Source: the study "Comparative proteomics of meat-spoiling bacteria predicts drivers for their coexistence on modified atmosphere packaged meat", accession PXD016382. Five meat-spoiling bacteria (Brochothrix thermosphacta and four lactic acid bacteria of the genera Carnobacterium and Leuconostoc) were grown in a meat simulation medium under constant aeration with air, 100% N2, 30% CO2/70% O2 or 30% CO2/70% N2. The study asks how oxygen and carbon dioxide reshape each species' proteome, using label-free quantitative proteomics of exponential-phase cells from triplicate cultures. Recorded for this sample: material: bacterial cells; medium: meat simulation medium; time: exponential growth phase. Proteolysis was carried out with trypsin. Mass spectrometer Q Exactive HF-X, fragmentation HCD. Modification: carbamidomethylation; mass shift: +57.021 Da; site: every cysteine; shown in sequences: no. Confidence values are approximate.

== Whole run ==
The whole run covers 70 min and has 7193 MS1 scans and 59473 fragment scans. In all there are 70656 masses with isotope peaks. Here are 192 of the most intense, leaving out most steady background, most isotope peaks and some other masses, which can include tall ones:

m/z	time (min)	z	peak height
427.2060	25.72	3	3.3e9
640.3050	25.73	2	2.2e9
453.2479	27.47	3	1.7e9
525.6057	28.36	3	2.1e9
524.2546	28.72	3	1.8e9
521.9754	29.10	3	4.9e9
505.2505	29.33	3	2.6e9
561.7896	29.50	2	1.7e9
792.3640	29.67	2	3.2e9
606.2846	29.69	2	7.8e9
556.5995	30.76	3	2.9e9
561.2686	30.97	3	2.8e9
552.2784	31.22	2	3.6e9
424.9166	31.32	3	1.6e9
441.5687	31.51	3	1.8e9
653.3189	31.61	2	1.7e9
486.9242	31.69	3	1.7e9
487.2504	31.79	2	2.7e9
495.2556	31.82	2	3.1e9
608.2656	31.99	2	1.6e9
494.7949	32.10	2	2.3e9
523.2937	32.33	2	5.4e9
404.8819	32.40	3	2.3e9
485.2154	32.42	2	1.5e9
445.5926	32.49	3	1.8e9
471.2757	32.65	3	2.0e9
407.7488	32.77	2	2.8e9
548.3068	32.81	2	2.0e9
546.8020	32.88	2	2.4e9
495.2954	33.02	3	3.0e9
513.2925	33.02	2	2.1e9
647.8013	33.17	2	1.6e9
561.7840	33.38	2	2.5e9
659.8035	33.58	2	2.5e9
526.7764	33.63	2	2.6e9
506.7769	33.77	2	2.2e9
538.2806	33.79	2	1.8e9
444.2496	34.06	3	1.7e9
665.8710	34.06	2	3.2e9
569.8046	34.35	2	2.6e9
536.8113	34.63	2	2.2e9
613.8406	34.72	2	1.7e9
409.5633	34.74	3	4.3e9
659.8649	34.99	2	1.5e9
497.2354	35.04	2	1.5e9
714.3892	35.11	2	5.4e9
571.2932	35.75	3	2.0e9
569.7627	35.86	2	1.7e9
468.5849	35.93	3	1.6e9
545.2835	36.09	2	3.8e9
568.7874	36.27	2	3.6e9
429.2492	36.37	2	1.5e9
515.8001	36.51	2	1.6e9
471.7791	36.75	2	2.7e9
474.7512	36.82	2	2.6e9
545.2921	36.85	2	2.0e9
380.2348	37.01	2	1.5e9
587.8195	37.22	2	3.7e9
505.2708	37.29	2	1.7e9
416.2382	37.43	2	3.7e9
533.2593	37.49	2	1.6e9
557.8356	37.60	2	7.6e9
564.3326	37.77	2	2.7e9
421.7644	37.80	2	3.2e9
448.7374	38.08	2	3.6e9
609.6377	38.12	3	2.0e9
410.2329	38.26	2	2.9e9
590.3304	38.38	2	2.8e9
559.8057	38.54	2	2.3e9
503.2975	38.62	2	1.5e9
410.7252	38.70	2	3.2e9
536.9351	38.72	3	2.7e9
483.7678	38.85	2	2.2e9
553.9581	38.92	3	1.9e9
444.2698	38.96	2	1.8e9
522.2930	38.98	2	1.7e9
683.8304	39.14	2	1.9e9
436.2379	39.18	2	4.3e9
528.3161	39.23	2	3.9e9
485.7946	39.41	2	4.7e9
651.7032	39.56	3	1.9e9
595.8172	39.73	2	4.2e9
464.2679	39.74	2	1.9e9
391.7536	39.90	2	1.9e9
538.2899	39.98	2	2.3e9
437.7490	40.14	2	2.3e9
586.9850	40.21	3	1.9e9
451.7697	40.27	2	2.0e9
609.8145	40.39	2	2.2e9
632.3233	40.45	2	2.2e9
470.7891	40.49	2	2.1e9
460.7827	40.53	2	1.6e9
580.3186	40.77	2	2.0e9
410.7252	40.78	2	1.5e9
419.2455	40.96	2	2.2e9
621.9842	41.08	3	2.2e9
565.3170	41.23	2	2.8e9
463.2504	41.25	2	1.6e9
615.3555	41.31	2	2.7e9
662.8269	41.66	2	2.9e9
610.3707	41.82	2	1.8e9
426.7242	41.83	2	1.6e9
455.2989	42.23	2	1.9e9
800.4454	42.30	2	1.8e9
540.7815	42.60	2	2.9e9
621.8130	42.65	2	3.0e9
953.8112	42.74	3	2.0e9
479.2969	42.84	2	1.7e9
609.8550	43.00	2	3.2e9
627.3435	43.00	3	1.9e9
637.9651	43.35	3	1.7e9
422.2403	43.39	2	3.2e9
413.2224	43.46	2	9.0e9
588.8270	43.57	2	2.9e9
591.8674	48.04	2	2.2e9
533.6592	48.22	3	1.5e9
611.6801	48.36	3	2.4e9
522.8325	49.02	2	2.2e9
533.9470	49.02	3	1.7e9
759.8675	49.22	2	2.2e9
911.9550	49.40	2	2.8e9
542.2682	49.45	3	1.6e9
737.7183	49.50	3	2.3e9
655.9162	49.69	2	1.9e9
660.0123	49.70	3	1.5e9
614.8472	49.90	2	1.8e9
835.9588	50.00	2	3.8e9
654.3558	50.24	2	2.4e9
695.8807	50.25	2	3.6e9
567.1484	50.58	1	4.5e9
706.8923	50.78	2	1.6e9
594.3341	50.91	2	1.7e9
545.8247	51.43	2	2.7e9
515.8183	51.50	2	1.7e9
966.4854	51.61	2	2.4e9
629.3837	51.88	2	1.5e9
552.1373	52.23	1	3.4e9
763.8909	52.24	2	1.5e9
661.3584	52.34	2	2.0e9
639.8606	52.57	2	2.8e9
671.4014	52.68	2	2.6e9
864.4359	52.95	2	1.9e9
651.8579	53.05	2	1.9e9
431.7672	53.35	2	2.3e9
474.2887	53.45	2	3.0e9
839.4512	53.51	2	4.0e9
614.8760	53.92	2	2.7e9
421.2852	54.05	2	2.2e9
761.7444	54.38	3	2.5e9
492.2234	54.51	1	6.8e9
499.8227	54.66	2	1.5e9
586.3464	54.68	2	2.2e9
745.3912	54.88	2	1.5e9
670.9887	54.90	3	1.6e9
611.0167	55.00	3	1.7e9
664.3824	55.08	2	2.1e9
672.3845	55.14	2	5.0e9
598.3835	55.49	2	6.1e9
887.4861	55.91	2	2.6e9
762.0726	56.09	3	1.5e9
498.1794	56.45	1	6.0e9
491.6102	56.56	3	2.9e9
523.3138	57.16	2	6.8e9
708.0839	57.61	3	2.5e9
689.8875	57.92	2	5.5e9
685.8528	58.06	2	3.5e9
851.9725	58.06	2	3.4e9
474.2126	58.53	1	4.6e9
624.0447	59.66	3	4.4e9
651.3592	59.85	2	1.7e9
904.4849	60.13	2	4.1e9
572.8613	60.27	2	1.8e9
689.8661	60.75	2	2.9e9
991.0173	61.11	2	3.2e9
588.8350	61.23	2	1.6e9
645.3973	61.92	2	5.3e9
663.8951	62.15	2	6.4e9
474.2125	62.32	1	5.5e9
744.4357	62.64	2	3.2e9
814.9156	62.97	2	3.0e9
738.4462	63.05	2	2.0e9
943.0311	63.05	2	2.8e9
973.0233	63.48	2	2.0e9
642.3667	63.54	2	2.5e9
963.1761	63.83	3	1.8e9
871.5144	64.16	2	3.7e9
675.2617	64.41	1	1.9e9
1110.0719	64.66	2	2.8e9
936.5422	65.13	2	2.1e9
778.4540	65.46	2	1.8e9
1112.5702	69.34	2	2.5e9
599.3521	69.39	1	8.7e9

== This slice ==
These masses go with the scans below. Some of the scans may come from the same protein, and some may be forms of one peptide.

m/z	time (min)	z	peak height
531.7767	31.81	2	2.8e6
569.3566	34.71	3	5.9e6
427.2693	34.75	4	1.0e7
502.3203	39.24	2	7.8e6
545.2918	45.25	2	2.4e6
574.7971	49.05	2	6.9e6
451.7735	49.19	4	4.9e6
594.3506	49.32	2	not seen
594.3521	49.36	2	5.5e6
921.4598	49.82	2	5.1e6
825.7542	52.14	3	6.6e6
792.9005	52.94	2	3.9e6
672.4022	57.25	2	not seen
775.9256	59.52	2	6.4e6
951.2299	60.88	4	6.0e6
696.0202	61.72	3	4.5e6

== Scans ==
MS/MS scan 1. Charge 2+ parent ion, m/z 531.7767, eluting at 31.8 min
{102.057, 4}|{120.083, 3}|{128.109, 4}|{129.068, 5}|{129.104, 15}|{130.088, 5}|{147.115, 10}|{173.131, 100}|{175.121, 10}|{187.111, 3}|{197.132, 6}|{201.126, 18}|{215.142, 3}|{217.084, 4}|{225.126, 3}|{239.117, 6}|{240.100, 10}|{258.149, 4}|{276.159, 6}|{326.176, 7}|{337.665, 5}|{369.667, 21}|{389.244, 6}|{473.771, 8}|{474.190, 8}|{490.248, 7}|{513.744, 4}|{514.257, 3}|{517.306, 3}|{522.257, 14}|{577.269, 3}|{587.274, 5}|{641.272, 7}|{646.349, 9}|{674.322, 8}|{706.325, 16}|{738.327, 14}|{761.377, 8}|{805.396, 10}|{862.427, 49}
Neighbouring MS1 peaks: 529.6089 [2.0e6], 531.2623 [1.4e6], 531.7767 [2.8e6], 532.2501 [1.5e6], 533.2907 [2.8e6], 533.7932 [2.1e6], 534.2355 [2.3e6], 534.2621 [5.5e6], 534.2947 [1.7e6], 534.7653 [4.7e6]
Suggested sequence: SITDEQIEK - almost certain, 99%
From: ABC transporter substrate-binding protein (MX635_13330, A0AAW8REM8)
Identified fragments: a2 at 173.131; y7 at 862.427; b2 at 201.126; y1-H2O at 129.104; y1 at 147.115; y5 at 646.349; internal TDEQ at 474.190; y6 at 761.377; y2 at 276.159; internal IT-H2O at 197.132; y3 at 389.244; y1-NH3 at 130.088; y2-H2O at 258.149; imm(E) at 102.057; internal TD at 217.084; internal IT at 215.142; y4 at 517.306

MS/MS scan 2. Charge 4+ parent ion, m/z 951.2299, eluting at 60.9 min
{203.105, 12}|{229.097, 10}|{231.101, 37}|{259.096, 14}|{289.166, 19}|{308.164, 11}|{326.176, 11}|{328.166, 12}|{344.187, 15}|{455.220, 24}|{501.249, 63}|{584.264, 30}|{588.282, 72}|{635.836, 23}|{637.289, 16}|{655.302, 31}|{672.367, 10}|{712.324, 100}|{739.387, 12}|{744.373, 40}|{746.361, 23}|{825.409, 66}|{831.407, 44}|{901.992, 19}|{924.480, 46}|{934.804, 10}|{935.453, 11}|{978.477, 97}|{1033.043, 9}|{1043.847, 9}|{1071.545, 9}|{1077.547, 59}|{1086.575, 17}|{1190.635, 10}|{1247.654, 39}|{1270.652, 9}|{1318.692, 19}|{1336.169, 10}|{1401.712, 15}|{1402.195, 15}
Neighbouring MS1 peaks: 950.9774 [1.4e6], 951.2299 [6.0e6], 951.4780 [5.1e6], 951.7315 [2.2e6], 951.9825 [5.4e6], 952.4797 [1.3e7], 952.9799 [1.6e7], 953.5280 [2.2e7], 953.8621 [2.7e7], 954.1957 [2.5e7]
Suggested sequence: TELTNINNVMSQYLDGLHTGTLDPDKALPEMNQK picked at isotope +1 - about even, 40%; else TELTNINN[Deamidated]VMSQYLDGLHTGTLDPDKALPEMNQK - less likely, 5%; else TELTNIN[Deamidated]NVMSQYLDGLHTGTLDPDKALPEMNQK - less likely, 5%
A deamidated peptide is hard to tell from a heavier isotope of the unmodified one.
From: ABC transporter substrate-binding protein (MX635_13330, A0AAW8REM8), if the peptide is right
Identified fragments (top candidate): b2 at 231.101; y11(2+) at 635.836; y6 at 746.361; b3 at 344.187; y25(2+) at 1401.712; a2 at 203.105; b3-H2O at 326.176; y25(3+) at 934.804; y24(2+) at 1336.169; b6 at 672.367; y11 at 1270.652; y19(2+) at 1033.043; y28(3+) at 1043.847

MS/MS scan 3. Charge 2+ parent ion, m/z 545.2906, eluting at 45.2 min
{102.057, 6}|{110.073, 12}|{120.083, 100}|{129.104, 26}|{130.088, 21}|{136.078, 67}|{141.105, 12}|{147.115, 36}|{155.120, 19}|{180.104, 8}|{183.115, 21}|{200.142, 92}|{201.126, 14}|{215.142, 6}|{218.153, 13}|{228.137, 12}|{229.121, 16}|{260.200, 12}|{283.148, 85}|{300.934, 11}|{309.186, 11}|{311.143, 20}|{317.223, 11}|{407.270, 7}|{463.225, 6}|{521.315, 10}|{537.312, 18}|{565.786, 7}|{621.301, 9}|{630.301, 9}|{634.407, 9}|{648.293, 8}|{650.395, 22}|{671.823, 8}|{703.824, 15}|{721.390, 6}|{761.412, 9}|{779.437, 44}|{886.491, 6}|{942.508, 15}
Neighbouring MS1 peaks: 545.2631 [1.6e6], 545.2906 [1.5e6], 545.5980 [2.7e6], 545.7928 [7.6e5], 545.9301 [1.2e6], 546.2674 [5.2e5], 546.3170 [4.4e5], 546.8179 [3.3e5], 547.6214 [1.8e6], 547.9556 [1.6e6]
Suggested sequence: FYELGYVAK - almost certain, 99%
From: ABC transporter substrate-binding protein (MX635_13330, A0AAW8REM8)
Identified fragments: imm(F) at 120.083; y2-H2O at 200.142; a2 at 283.148; imm(Y) at 136.078; y7 at 779.437; y1 at 147.115; y1-H2O at 129.104; y6 at 650.395; y1-NH3 at 130.088; b2 at 311.143; y5 at 537.312; y8 at 942.508; y2-NH3 at 201.126; y2 at 218.153; y3 at 317.223; imm(E) at 102.057; internal YELG at 463.225

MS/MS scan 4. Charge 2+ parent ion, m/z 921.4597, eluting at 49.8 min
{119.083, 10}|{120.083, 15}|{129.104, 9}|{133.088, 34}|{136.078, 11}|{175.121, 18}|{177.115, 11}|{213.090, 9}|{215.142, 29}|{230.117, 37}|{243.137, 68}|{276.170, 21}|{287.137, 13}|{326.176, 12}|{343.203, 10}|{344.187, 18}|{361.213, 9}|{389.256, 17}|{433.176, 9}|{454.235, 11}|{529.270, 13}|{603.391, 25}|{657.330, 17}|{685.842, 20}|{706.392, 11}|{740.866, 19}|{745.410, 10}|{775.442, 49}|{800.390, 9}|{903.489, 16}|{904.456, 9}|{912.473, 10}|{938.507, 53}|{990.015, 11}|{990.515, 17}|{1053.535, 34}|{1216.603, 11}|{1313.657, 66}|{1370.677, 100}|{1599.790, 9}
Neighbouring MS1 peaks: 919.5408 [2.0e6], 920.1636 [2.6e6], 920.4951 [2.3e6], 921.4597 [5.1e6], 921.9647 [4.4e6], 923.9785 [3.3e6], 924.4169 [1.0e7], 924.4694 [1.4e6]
Suggested sequence: IETQGPYDYGDTLLTR - almost certain, 99%
From: ABC transporter substrate-binding protein (MX635_13330, A0AAW8REM8)
Identified fragments: y12 at 1370.677; b2 at 243.137; y11 at 1313.657; y8 at 938.507; y7 at 775.442; internal TQ at 230.117; y9 at 1053.535; a2 at 215.142; y5 at 603.391; y2 at 276.170; y12(2+) at 685.842; y13-H2O(2+) at 740.866; b3 at 344.187; y1 at 175.121; y11(2+) at 657.330; y3 at 389.256; internal TQG at 287.137; b5 at 529.270; b3-H2O at 326.176; b4-H2O at 454.235; imm(Y) at 136.078; y10 at 1216.603; y14(2+) at 800.390; y14 at 1599.790; internal GPYD at 433.176

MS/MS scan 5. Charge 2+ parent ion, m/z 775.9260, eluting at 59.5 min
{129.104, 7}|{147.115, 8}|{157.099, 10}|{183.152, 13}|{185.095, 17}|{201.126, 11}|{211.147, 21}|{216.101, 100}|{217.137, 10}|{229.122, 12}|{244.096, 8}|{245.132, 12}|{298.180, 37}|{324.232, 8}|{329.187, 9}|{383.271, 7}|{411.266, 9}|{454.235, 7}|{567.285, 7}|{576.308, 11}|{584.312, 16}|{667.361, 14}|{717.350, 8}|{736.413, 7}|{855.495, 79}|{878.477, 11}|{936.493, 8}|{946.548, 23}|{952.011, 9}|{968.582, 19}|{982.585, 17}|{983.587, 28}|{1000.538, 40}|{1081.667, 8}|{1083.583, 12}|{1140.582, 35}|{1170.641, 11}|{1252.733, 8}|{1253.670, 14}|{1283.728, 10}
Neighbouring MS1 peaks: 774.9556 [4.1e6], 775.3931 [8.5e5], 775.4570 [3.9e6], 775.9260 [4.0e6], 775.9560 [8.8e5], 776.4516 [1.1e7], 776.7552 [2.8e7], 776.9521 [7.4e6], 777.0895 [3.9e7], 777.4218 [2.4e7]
Suggested sequence: SPLLGFNFVTDNVK - highly likely, 90%
From: ABC transporter substrate-binding protein (MX635_13330, A0AAW8REM8)
Identified fragments: b3 at 298.180; y10 at 1140.582; b2 at 185.095; y11 at 1253.670; y5 at 576.308; a2 at 157.099; b4 at 411.266; y8 at 936.493; y1 at 147.115; internal PLL at 324.232; y1-H2O at 129.104; a4 at 383.271
Further peaks fit a co-eluting peptide: DLAGNLLPHFISVR, charge 2, m/z 776.45; its peaks: b2 at 229.122; b6 at 584.312; y7 at 855.495; y8 at 968.582; y9 at 1081.667; y11 at 1252.733

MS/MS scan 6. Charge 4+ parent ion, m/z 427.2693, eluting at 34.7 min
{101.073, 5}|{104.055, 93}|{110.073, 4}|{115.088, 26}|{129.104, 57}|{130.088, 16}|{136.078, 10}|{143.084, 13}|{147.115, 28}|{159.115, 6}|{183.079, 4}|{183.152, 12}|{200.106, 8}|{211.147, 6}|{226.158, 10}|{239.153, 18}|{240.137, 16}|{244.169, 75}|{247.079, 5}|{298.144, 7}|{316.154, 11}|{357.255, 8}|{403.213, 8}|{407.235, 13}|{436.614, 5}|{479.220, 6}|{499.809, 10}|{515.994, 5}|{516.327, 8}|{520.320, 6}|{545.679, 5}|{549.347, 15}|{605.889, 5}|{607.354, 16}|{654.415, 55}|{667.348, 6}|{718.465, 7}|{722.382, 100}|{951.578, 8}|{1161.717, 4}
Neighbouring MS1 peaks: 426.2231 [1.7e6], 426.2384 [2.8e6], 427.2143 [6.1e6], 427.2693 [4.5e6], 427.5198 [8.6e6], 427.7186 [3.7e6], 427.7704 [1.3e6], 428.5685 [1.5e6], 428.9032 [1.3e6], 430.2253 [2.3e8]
Suggested sequence: AAQKPIVSRPITSPIK - highly likely, 90%; else AAQKPIVSRPITSIPK - less likely, 5%
The order of two neighbouring residues is in doubt.
From: ABC transporter substrate-binding protein (MX635_13330, A0AAW8REM8)
Identified fragments (top candidate): y1-H2O at 129.104; y12(2+) at 654.415; y1 at 147.115; a2 at 115.088; y1-NH3 at 130.088; b5-NH3(2+) at 240.137; y10(2+) at 549.347; b2 at 143.084; y9(2+) at 499.809; b9 at 951.578; y3 at 357.255; y13(2+) at 718.465; imm(Q) at 101.073; y11(2+) at 605.889; y15(3+) at 545.679; y12(3+) at 436.614; b11 at 1161.717

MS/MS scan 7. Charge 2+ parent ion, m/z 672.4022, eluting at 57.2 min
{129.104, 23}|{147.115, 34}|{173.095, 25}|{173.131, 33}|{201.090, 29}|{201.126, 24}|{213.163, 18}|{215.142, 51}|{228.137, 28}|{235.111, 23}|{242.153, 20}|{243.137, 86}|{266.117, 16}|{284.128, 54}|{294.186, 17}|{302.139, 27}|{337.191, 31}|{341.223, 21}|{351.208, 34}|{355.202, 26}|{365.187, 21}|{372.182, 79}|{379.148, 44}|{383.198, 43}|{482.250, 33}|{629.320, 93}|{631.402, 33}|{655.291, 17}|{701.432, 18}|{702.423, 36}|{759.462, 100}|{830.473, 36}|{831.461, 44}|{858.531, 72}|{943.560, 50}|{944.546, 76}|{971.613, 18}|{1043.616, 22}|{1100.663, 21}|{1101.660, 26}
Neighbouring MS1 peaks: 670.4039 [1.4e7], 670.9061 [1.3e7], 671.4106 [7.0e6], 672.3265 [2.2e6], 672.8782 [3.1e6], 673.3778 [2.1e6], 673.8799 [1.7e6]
Suggested sequence: LEEIVGAPLFVR picked at isotope +1 - almost certain, 99%
From: LysR family transcriptional regulator (CKN69_12705, A0A2R8A290)
Identified fragments: y7 at 759.462; b2 at 243.137; b3 at 372.182; y8 at 858.531; a2 at 215.142; y5 at 631.402; internal VGA at 228.137; y10+i at 1101.660; y10 at 1100.663; internal IVGA at 341.223; y9 at 971.613

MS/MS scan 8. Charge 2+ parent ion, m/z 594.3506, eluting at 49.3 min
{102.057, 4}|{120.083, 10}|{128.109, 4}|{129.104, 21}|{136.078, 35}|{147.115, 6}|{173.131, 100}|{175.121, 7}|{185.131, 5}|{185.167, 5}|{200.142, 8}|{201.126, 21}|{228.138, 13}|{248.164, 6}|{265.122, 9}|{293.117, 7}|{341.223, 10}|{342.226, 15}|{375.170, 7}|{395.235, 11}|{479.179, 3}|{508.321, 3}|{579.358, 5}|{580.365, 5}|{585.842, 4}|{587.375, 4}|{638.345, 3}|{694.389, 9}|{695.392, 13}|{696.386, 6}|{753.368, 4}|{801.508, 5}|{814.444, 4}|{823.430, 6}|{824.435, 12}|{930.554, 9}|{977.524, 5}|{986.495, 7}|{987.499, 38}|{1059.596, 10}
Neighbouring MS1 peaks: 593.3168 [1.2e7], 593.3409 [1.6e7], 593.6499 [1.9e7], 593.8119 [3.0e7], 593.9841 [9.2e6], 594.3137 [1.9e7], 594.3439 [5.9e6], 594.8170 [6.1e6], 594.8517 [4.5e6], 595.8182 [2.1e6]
Suggested sequence: KEETLWLIR - highly likely, 90%
From: LysR family transcriptional regulator (CKN69_12705, A0A2R8A290)
Identified fragments: y8 at 1059.596; y7 at 930.554; y1 at 175.121; y6 at 801.508; parent-NH3(2+) at 585.842; y4 at 587.375; imm(E) at 102.057

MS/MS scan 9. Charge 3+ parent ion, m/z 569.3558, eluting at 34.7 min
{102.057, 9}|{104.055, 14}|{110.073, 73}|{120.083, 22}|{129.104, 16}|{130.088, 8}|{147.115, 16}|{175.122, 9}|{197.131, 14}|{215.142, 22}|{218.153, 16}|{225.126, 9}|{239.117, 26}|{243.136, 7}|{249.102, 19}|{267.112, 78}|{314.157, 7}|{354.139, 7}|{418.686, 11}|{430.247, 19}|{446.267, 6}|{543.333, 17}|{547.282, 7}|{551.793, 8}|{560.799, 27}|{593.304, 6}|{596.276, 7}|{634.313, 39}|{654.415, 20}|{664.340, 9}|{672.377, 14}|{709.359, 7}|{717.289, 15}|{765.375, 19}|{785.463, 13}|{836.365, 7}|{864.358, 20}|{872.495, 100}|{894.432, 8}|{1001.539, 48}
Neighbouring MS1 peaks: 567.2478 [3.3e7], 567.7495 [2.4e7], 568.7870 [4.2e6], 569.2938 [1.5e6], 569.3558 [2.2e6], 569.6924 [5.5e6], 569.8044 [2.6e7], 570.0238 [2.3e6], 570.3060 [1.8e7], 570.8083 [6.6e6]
Suggested sequence: AAQKPIVSRPITSPIK - about even, 60%
From: ABC transporter substrate-binding protein (MX635_13330, A0AAW8REM8), if the peptide is right
Identified fragments: y12(2+) at 654.415; y1 at 147.115; y1-NH3 at 130.088

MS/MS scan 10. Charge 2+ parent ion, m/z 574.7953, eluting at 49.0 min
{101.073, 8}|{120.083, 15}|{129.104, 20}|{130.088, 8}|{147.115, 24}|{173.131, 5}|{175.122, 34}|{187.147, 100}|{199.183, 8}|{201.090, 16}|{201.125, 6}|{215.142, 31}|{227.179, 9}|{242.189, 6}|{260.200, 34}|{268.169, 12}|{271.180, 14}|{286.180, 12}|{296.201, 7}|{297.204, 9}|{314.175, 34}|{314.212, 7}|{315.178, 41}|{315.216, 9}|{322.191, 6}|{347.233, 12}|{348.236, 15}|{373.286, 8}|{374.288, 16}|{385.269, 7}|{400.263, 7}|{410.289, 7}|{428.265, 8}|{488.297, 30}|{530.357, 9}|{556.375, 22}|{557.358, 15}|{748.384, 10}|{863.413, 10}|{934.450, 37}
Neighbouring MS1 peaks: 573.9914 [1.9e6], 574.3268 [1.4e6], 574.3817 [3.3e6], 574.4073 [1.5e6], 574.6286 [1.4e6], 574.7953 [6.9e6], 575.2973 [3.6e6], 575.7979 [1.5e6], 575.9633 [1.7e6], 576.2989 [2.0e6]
Suggested sequence: TLADMEPMLK - almost certain, 99%
From: ABC transporter substrate-binding protein (MX635_13330, A0AAW8REM8)
Identified fragments: a2 at 187.147; y8 at 934.450; y2 at 260.200; b2 at 215.142; y4 at 488.297; y1 at 147.115; y1-H2O at 129.104; b3-H2O at 268.169; b3 at 286.180; y7 at 863.413; y6 at 748.384; y1-NH3 at 130.088; y2-H2O at 242.189

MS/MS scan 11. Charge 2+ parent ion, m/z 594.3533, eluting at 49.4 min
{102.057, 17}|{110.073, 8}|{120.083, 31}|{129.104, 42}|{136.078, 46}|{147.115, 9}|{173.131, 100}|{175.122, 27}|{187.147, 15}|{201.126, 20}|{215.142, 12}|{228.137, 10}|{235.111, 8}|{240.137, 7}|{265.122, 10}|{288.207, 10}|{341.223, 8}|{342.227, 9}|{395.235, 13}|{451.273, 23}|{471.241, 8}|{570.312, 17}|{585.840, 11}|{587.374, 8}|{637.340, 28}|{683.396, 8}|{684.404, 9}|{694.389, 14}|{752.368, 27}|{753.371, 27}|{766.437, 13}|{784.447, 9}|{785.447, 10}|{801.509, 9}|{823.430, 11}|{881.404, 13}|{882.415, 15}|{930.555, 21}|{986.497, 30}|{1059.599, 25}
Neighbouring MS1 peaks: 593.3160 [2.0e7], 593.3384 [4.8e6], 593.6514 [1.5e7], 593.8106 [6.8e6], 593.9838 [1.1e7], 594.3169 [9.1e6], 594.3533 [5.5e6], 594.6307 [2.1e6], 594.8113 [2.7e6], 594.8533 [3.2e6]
The same precursor as scan 8 and at about the same time. Shared peaks include scan 8's y1, y4, y6, y7 and y8.
Suggested sequence: KEETLWLIR - almost certain, 99%
From: LysR family transcriptional regulator (CKN69_12705, A0A2R8A290)
Identified fragments: y1 at 175.122; y8 at 1059.599; y7 at 930.555; imm(E) at 102.057; parent-NH3(2+) at 585.840; y2 at 288.207; y6 at 801.509; y4 at 587.374; b2-H2O at 240.137
Further peaks fit a co-eluting peptide: LGYHVITLEDGEYIR, charge 3, m/z 593.32; its peaks: y3 at 451.273; b4 at 471.241; b5 at 570.312; y5 at 637.340; b6 at 683.396; y6 at 752.368; b7 at 784.447

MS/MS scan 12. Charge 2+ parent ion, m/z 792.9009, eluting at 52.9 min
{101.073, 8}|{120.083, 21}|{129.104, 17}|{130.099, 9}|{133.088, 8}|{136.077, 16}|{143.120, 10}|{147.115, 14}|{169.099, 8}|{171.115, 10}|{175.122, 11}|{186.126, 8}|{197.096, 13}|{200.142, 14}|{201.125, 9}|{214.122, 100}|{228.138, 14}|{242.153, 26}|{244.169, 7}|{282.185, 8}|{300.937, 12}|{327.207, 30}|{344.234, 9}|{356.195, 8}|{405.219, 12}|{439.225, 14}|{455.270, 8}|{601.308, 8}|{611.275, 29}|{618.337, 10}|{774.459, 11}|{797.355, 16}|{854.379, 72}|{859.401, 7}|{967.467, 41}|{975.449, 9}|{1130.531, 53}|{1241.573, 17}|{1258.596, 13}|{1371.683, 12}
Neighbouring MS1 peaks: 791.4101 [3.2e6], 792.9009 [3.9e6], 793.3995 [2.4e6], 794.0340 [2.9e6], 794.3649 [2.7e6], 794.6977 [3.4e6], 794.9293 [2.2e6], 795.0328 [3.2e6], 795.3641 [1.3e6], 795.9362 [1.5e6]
Suggested sequence: VNLQYIGWGDYEK - almost certain, 99%
From: ABC transporter substrate-binding protein (MX635_13330, A0AAW8REM8)
Identified fragments: b2 at 214.122; y7 at 854.379; y9 at 1130.531; y8 at 967.467; b3 at 327.207; y5 at 611.275; internal LQ at 242.153; y1-H2O at 129.104; y10-NH3 at 1241.573; imm(Y) at 136.077; y6 at 797.355; y3 at 439.225; y1 at 147.115; internal NL at 228.138; internal NL-CO at 200.142; y10 at 1258.596; b2-NH3 at 197.096; internal LQY at 405.219; y11 at 1371.683; b5 at 618.337; internal IG at 171.115; internal IG-CO at 143.120; a2 at 186.126; internal NLQ at 356.195; b4 at 455.270; imm(Q) at 101.073; b5-NH3 at 601.308

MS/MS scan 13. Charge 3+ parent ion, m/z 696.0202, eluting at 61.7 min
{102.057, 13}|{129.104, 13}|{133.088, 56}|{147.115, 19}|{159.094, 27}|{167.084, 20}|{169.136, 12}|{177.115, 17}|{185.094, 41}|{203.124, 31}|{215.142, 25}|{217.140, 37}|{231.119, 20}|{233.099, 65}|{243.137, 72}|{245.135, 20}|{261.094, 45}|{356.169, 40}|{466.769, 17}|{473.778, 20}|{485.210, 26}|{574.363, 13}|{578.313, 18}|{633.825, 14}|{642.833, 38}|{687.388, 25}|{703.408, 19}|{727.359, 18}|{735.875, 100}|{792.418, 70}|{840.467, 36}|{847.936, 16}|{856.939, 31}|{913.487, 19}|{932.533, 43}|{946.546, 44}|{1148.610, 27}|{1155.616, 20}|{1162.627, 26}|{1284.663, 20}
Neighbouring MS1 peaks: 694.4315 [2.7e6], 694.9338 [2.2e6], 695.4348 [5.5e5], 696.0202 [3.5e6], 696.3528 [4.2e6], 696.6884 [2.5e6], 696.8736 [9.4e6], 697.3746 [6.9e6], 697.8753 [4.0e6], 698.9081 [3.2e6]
Suggested sequence: EMLELWEDSIHEVQSLK - almost certain, 99%
From: LysR family transcriptional regulator (CKN69_12705, A0A2R8A290)
Identified fragments: y12(2+) at 735.875; internal LE at 243.137; y13(2+) at 792.418; a2 at 233.099; b2 at 261.094; b3-H2O at 356.169; y11(2+) at 642.833; internal ML-CO at 217.140; y7 at 840.467; y14(2+) at 856.939; imm(W) at 159.094; b4-H2O at 485.210; internal LE-CO at 215.142; internal ML at 245.135; y10 at 1155.616; y11 at 1284.663; y1 at 147.115; y6 at 703.408; y15(2+) at 913.487; y10(2+) at 578.313; y12-NH3(2+) at 727.359; y14-H2O(2+) at 847.936; y11-H2O(2+) at 633.825; y1-H2O at 129.104; y5 at 574.363; a1 at 102.057

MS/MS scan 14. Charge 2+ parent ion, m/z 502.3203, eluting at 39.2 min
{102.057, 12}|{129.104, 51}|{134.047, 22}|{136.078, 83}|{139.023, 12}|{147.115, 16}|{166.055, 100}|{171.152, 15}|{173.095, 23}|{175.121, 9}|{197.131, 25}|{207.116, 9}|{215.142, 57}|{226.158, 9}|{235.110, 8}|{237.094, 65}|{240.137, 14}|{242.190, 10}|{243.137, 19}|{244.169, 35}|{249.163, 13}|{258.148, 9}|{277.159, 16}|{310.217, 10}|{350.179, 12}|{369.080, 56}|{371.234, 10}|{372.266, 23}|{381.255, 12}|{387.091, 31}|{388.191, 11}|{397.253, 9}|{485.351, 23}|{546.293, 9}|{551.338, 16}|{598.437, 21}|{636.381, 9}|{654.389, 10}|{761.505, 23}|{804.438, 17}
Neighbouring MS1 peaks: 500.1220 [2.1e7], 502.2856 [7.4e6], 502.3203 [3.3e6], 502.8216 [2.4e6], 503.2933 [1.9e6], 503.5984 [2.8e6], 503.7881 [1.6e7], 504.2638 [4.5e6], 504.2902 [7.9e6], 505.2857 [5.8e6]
Suggested sequence: ELYLIKPK - almost certain, 99%
From: LysR family transcriptional regulator (CKN69_12705, A0A2R8A290)
Identified fragments: imm(Y) at 136.078; a2 at 215.142; y1-H2O at 129.104; y2 at 244.169; y4 at 485.351; y6 at 761.505; y3 at 372.266; y5 at 598.437; b2 at 243.137; y1 at 147.115; y6(2+) at 381.255; a1 at 102.057; b3-H2O at 388.191; y2-H2O at 226.158

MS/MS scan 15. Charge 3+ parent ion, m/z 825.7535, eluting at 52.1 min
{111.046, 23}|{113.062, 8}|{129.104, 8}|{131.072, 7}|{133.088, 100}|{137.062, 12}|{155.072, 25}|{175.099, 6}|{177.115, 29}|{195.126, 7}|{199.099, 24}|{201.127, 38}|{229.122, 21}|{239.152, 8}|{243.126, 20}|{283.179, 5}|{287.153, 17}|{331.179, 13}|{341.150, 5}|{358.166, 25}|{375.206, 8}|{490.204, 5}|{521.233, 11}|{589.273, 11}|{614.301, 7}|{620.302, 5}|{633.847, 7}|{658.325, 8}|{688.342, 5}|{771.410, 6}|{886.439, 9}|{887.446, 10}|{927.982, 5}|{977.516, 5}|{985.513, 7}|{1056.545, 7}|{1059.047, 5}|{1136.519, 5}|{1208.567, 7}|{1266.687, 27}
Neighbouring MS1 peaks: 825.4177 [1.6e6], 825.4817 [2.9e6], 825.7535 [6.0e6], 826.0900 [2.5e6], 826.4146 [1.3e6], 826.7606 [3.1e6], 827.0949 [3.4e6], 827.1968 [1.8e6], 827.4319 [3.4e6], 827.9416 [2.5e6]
Suggested sequence: DIEYVMDDKVPLAVDIHGDTTK picked at isotope +1 - highly likely, 90%
From: ABC transporter substrate-binding protein (MX635_13330, A0AAW8REM8)
Identified fragments: a2 at 201.127; y12 at 1266.687; b3 at 358.166; b2 at 229.122; b4 at 521.233; y8+i at 887.446; y8 at 886.439; y6 at 658.325; y1-H2O at 129.104; b10 at 1208.567; y12(2+) at 633.847; y10 at 1056.545; y9 at 985.513; y7 at 771.410; y19(2+) at 1059.047; y17(2+) at 927.982; y18(2+) at 977.516; internal MDDK at 490.204; b5 at 620.302

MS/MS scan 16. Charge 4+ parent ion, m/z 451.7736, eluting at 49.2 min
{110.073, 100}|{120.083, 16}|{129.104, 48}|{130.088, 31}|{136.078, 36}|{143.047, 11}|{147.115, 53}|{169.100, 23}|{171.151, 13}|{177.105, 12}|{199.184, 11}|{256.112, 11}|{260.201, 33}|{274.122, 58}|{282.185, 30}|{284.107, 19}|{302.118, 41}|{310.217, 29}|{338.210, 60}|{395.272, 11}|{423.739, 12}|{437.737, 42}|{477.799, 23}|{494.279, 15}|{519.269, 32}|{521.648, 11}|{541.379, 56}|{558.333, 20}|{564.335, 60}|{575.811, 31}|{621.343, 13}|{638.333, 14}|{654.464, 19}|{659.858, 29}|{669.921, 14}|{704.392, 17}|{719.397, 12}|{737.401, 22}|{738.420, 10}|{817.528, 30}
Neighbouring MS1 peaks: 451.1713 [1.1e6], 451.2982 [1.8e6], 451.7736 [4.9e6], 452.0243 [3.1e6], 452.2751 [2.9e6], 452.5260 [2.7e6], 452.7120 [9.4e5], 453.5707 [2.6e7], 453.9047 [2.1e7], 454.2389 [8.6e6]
Suggested sequence: IGASHTIAVHYLPAILK - almost certain, 99%
From: LysR family transcriptional regulator (CKN69_12705, A0A2R8A290)
Identified fragments: imm(H) at 110.073; y16(3+) at 564.335; y5 at 541.379; y1 at 147.115; y1-H2O at 129.104; imm(Y) at 136.078; y2 at 260.201; y1-NH3 at 130.088; b11(2+) at 575.811; y7 at 817.528; internal LPA at 282.185; internal PA at 169.100; y8(2+) at 477.799; y6 at 654.464; b10(2+) at 494.279; y12(2+) at 669.921; internal LPAI at 395.272; y14(3+) at 521.648

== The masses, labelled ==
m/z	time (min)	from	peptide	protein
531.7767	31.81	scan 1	SITDEQIEK	ABC transporter substrate-binding protein (A0AAW8REM8)
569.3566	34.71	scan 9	AAQKPIVSRPITSPIK (uncertain)	ABC transporter substrate-binding protein (A0AAW8REM8), if the peptide is right
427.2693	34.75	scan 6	AAQKPIVSRPITSPIK	ABC transporter substrate-binding protein (A0AAW8REM8)
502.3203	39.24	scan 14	ELYLIKPK	LysR family transcriptional regulator (A0A2R8A290)
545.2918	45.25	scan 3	FYELGYVAK	ABC transporter substrate-binding protein (A0AAW8REM8)
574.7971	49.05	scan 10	TLADMEPMLK	ABC transporter substrate-binding protein (A0AAW8REM8)
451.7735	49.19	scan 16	IGASHTIAVHYLPAILK	LysR family transcriptional regulator (A0A2R8A290)
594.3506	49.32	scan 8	KEETLWLIR	LysR family transcriptional regulator (A0A2R8A290)
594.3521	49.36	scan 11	KEETLWLIR	LysR family transcriptional regulator (A0A2R8A290)
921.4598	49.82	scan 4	IETQGPYDYGDTLLTR	ABC transporter substrate-binding protein (A0AAW8REM8)
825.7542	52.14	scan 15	DIEYVMDDKVPLAVDIHGDTTK picked at isotope +1	ABC transporter substrate-binding protein (A0AAW8REM8)
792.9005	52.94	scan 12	VNLQYIGWGDYEK	ABC transporter substrate-binding protein (A0AAW8REM8)
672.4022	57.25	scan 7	LEEIVGAPLFVR picked at isotope +1	LysR family transcriptional regulator (A0A2R8A290)
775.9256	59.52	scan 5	SPLLGFNFVTDNVK	ABC transporter substrate-binding protein (A0AAW8REM8)
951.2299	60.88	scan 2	TELTNINNVMSQYLDGLHTGTLDPDKALPEMNQK picked at isotope +1 (only a guess)	ABC transporter substrate-binding protein (A0AAW8REM8), if the peptide is right
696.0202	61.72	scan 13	EMLELWEDSIHEVQSLK	LysR family transcriptional regulator (A0A2R8A290)

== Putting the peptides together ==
- Scans 1, 3, 4, 5, 6, 10, 12 and 15: 8 peptides of ABC transporter substrate-binding protein (MX635_13330, A0AAW8REM8). These scans cover residues 75-87, 182-191, 214-235, 256-264, 284-315, 399-407 and 418-431 of its 490 residues. Scans 2 and 9 may belong here too.
- Scans 7, 8, 11, 13, 14 and 16: 5 peptides of LysR family transcriptional regulator (CKN69_12705, A0A2R8A290). These scans cover residues 58-69, 90-106, 115-131, 191-199 and 265-272 of its 291 residues.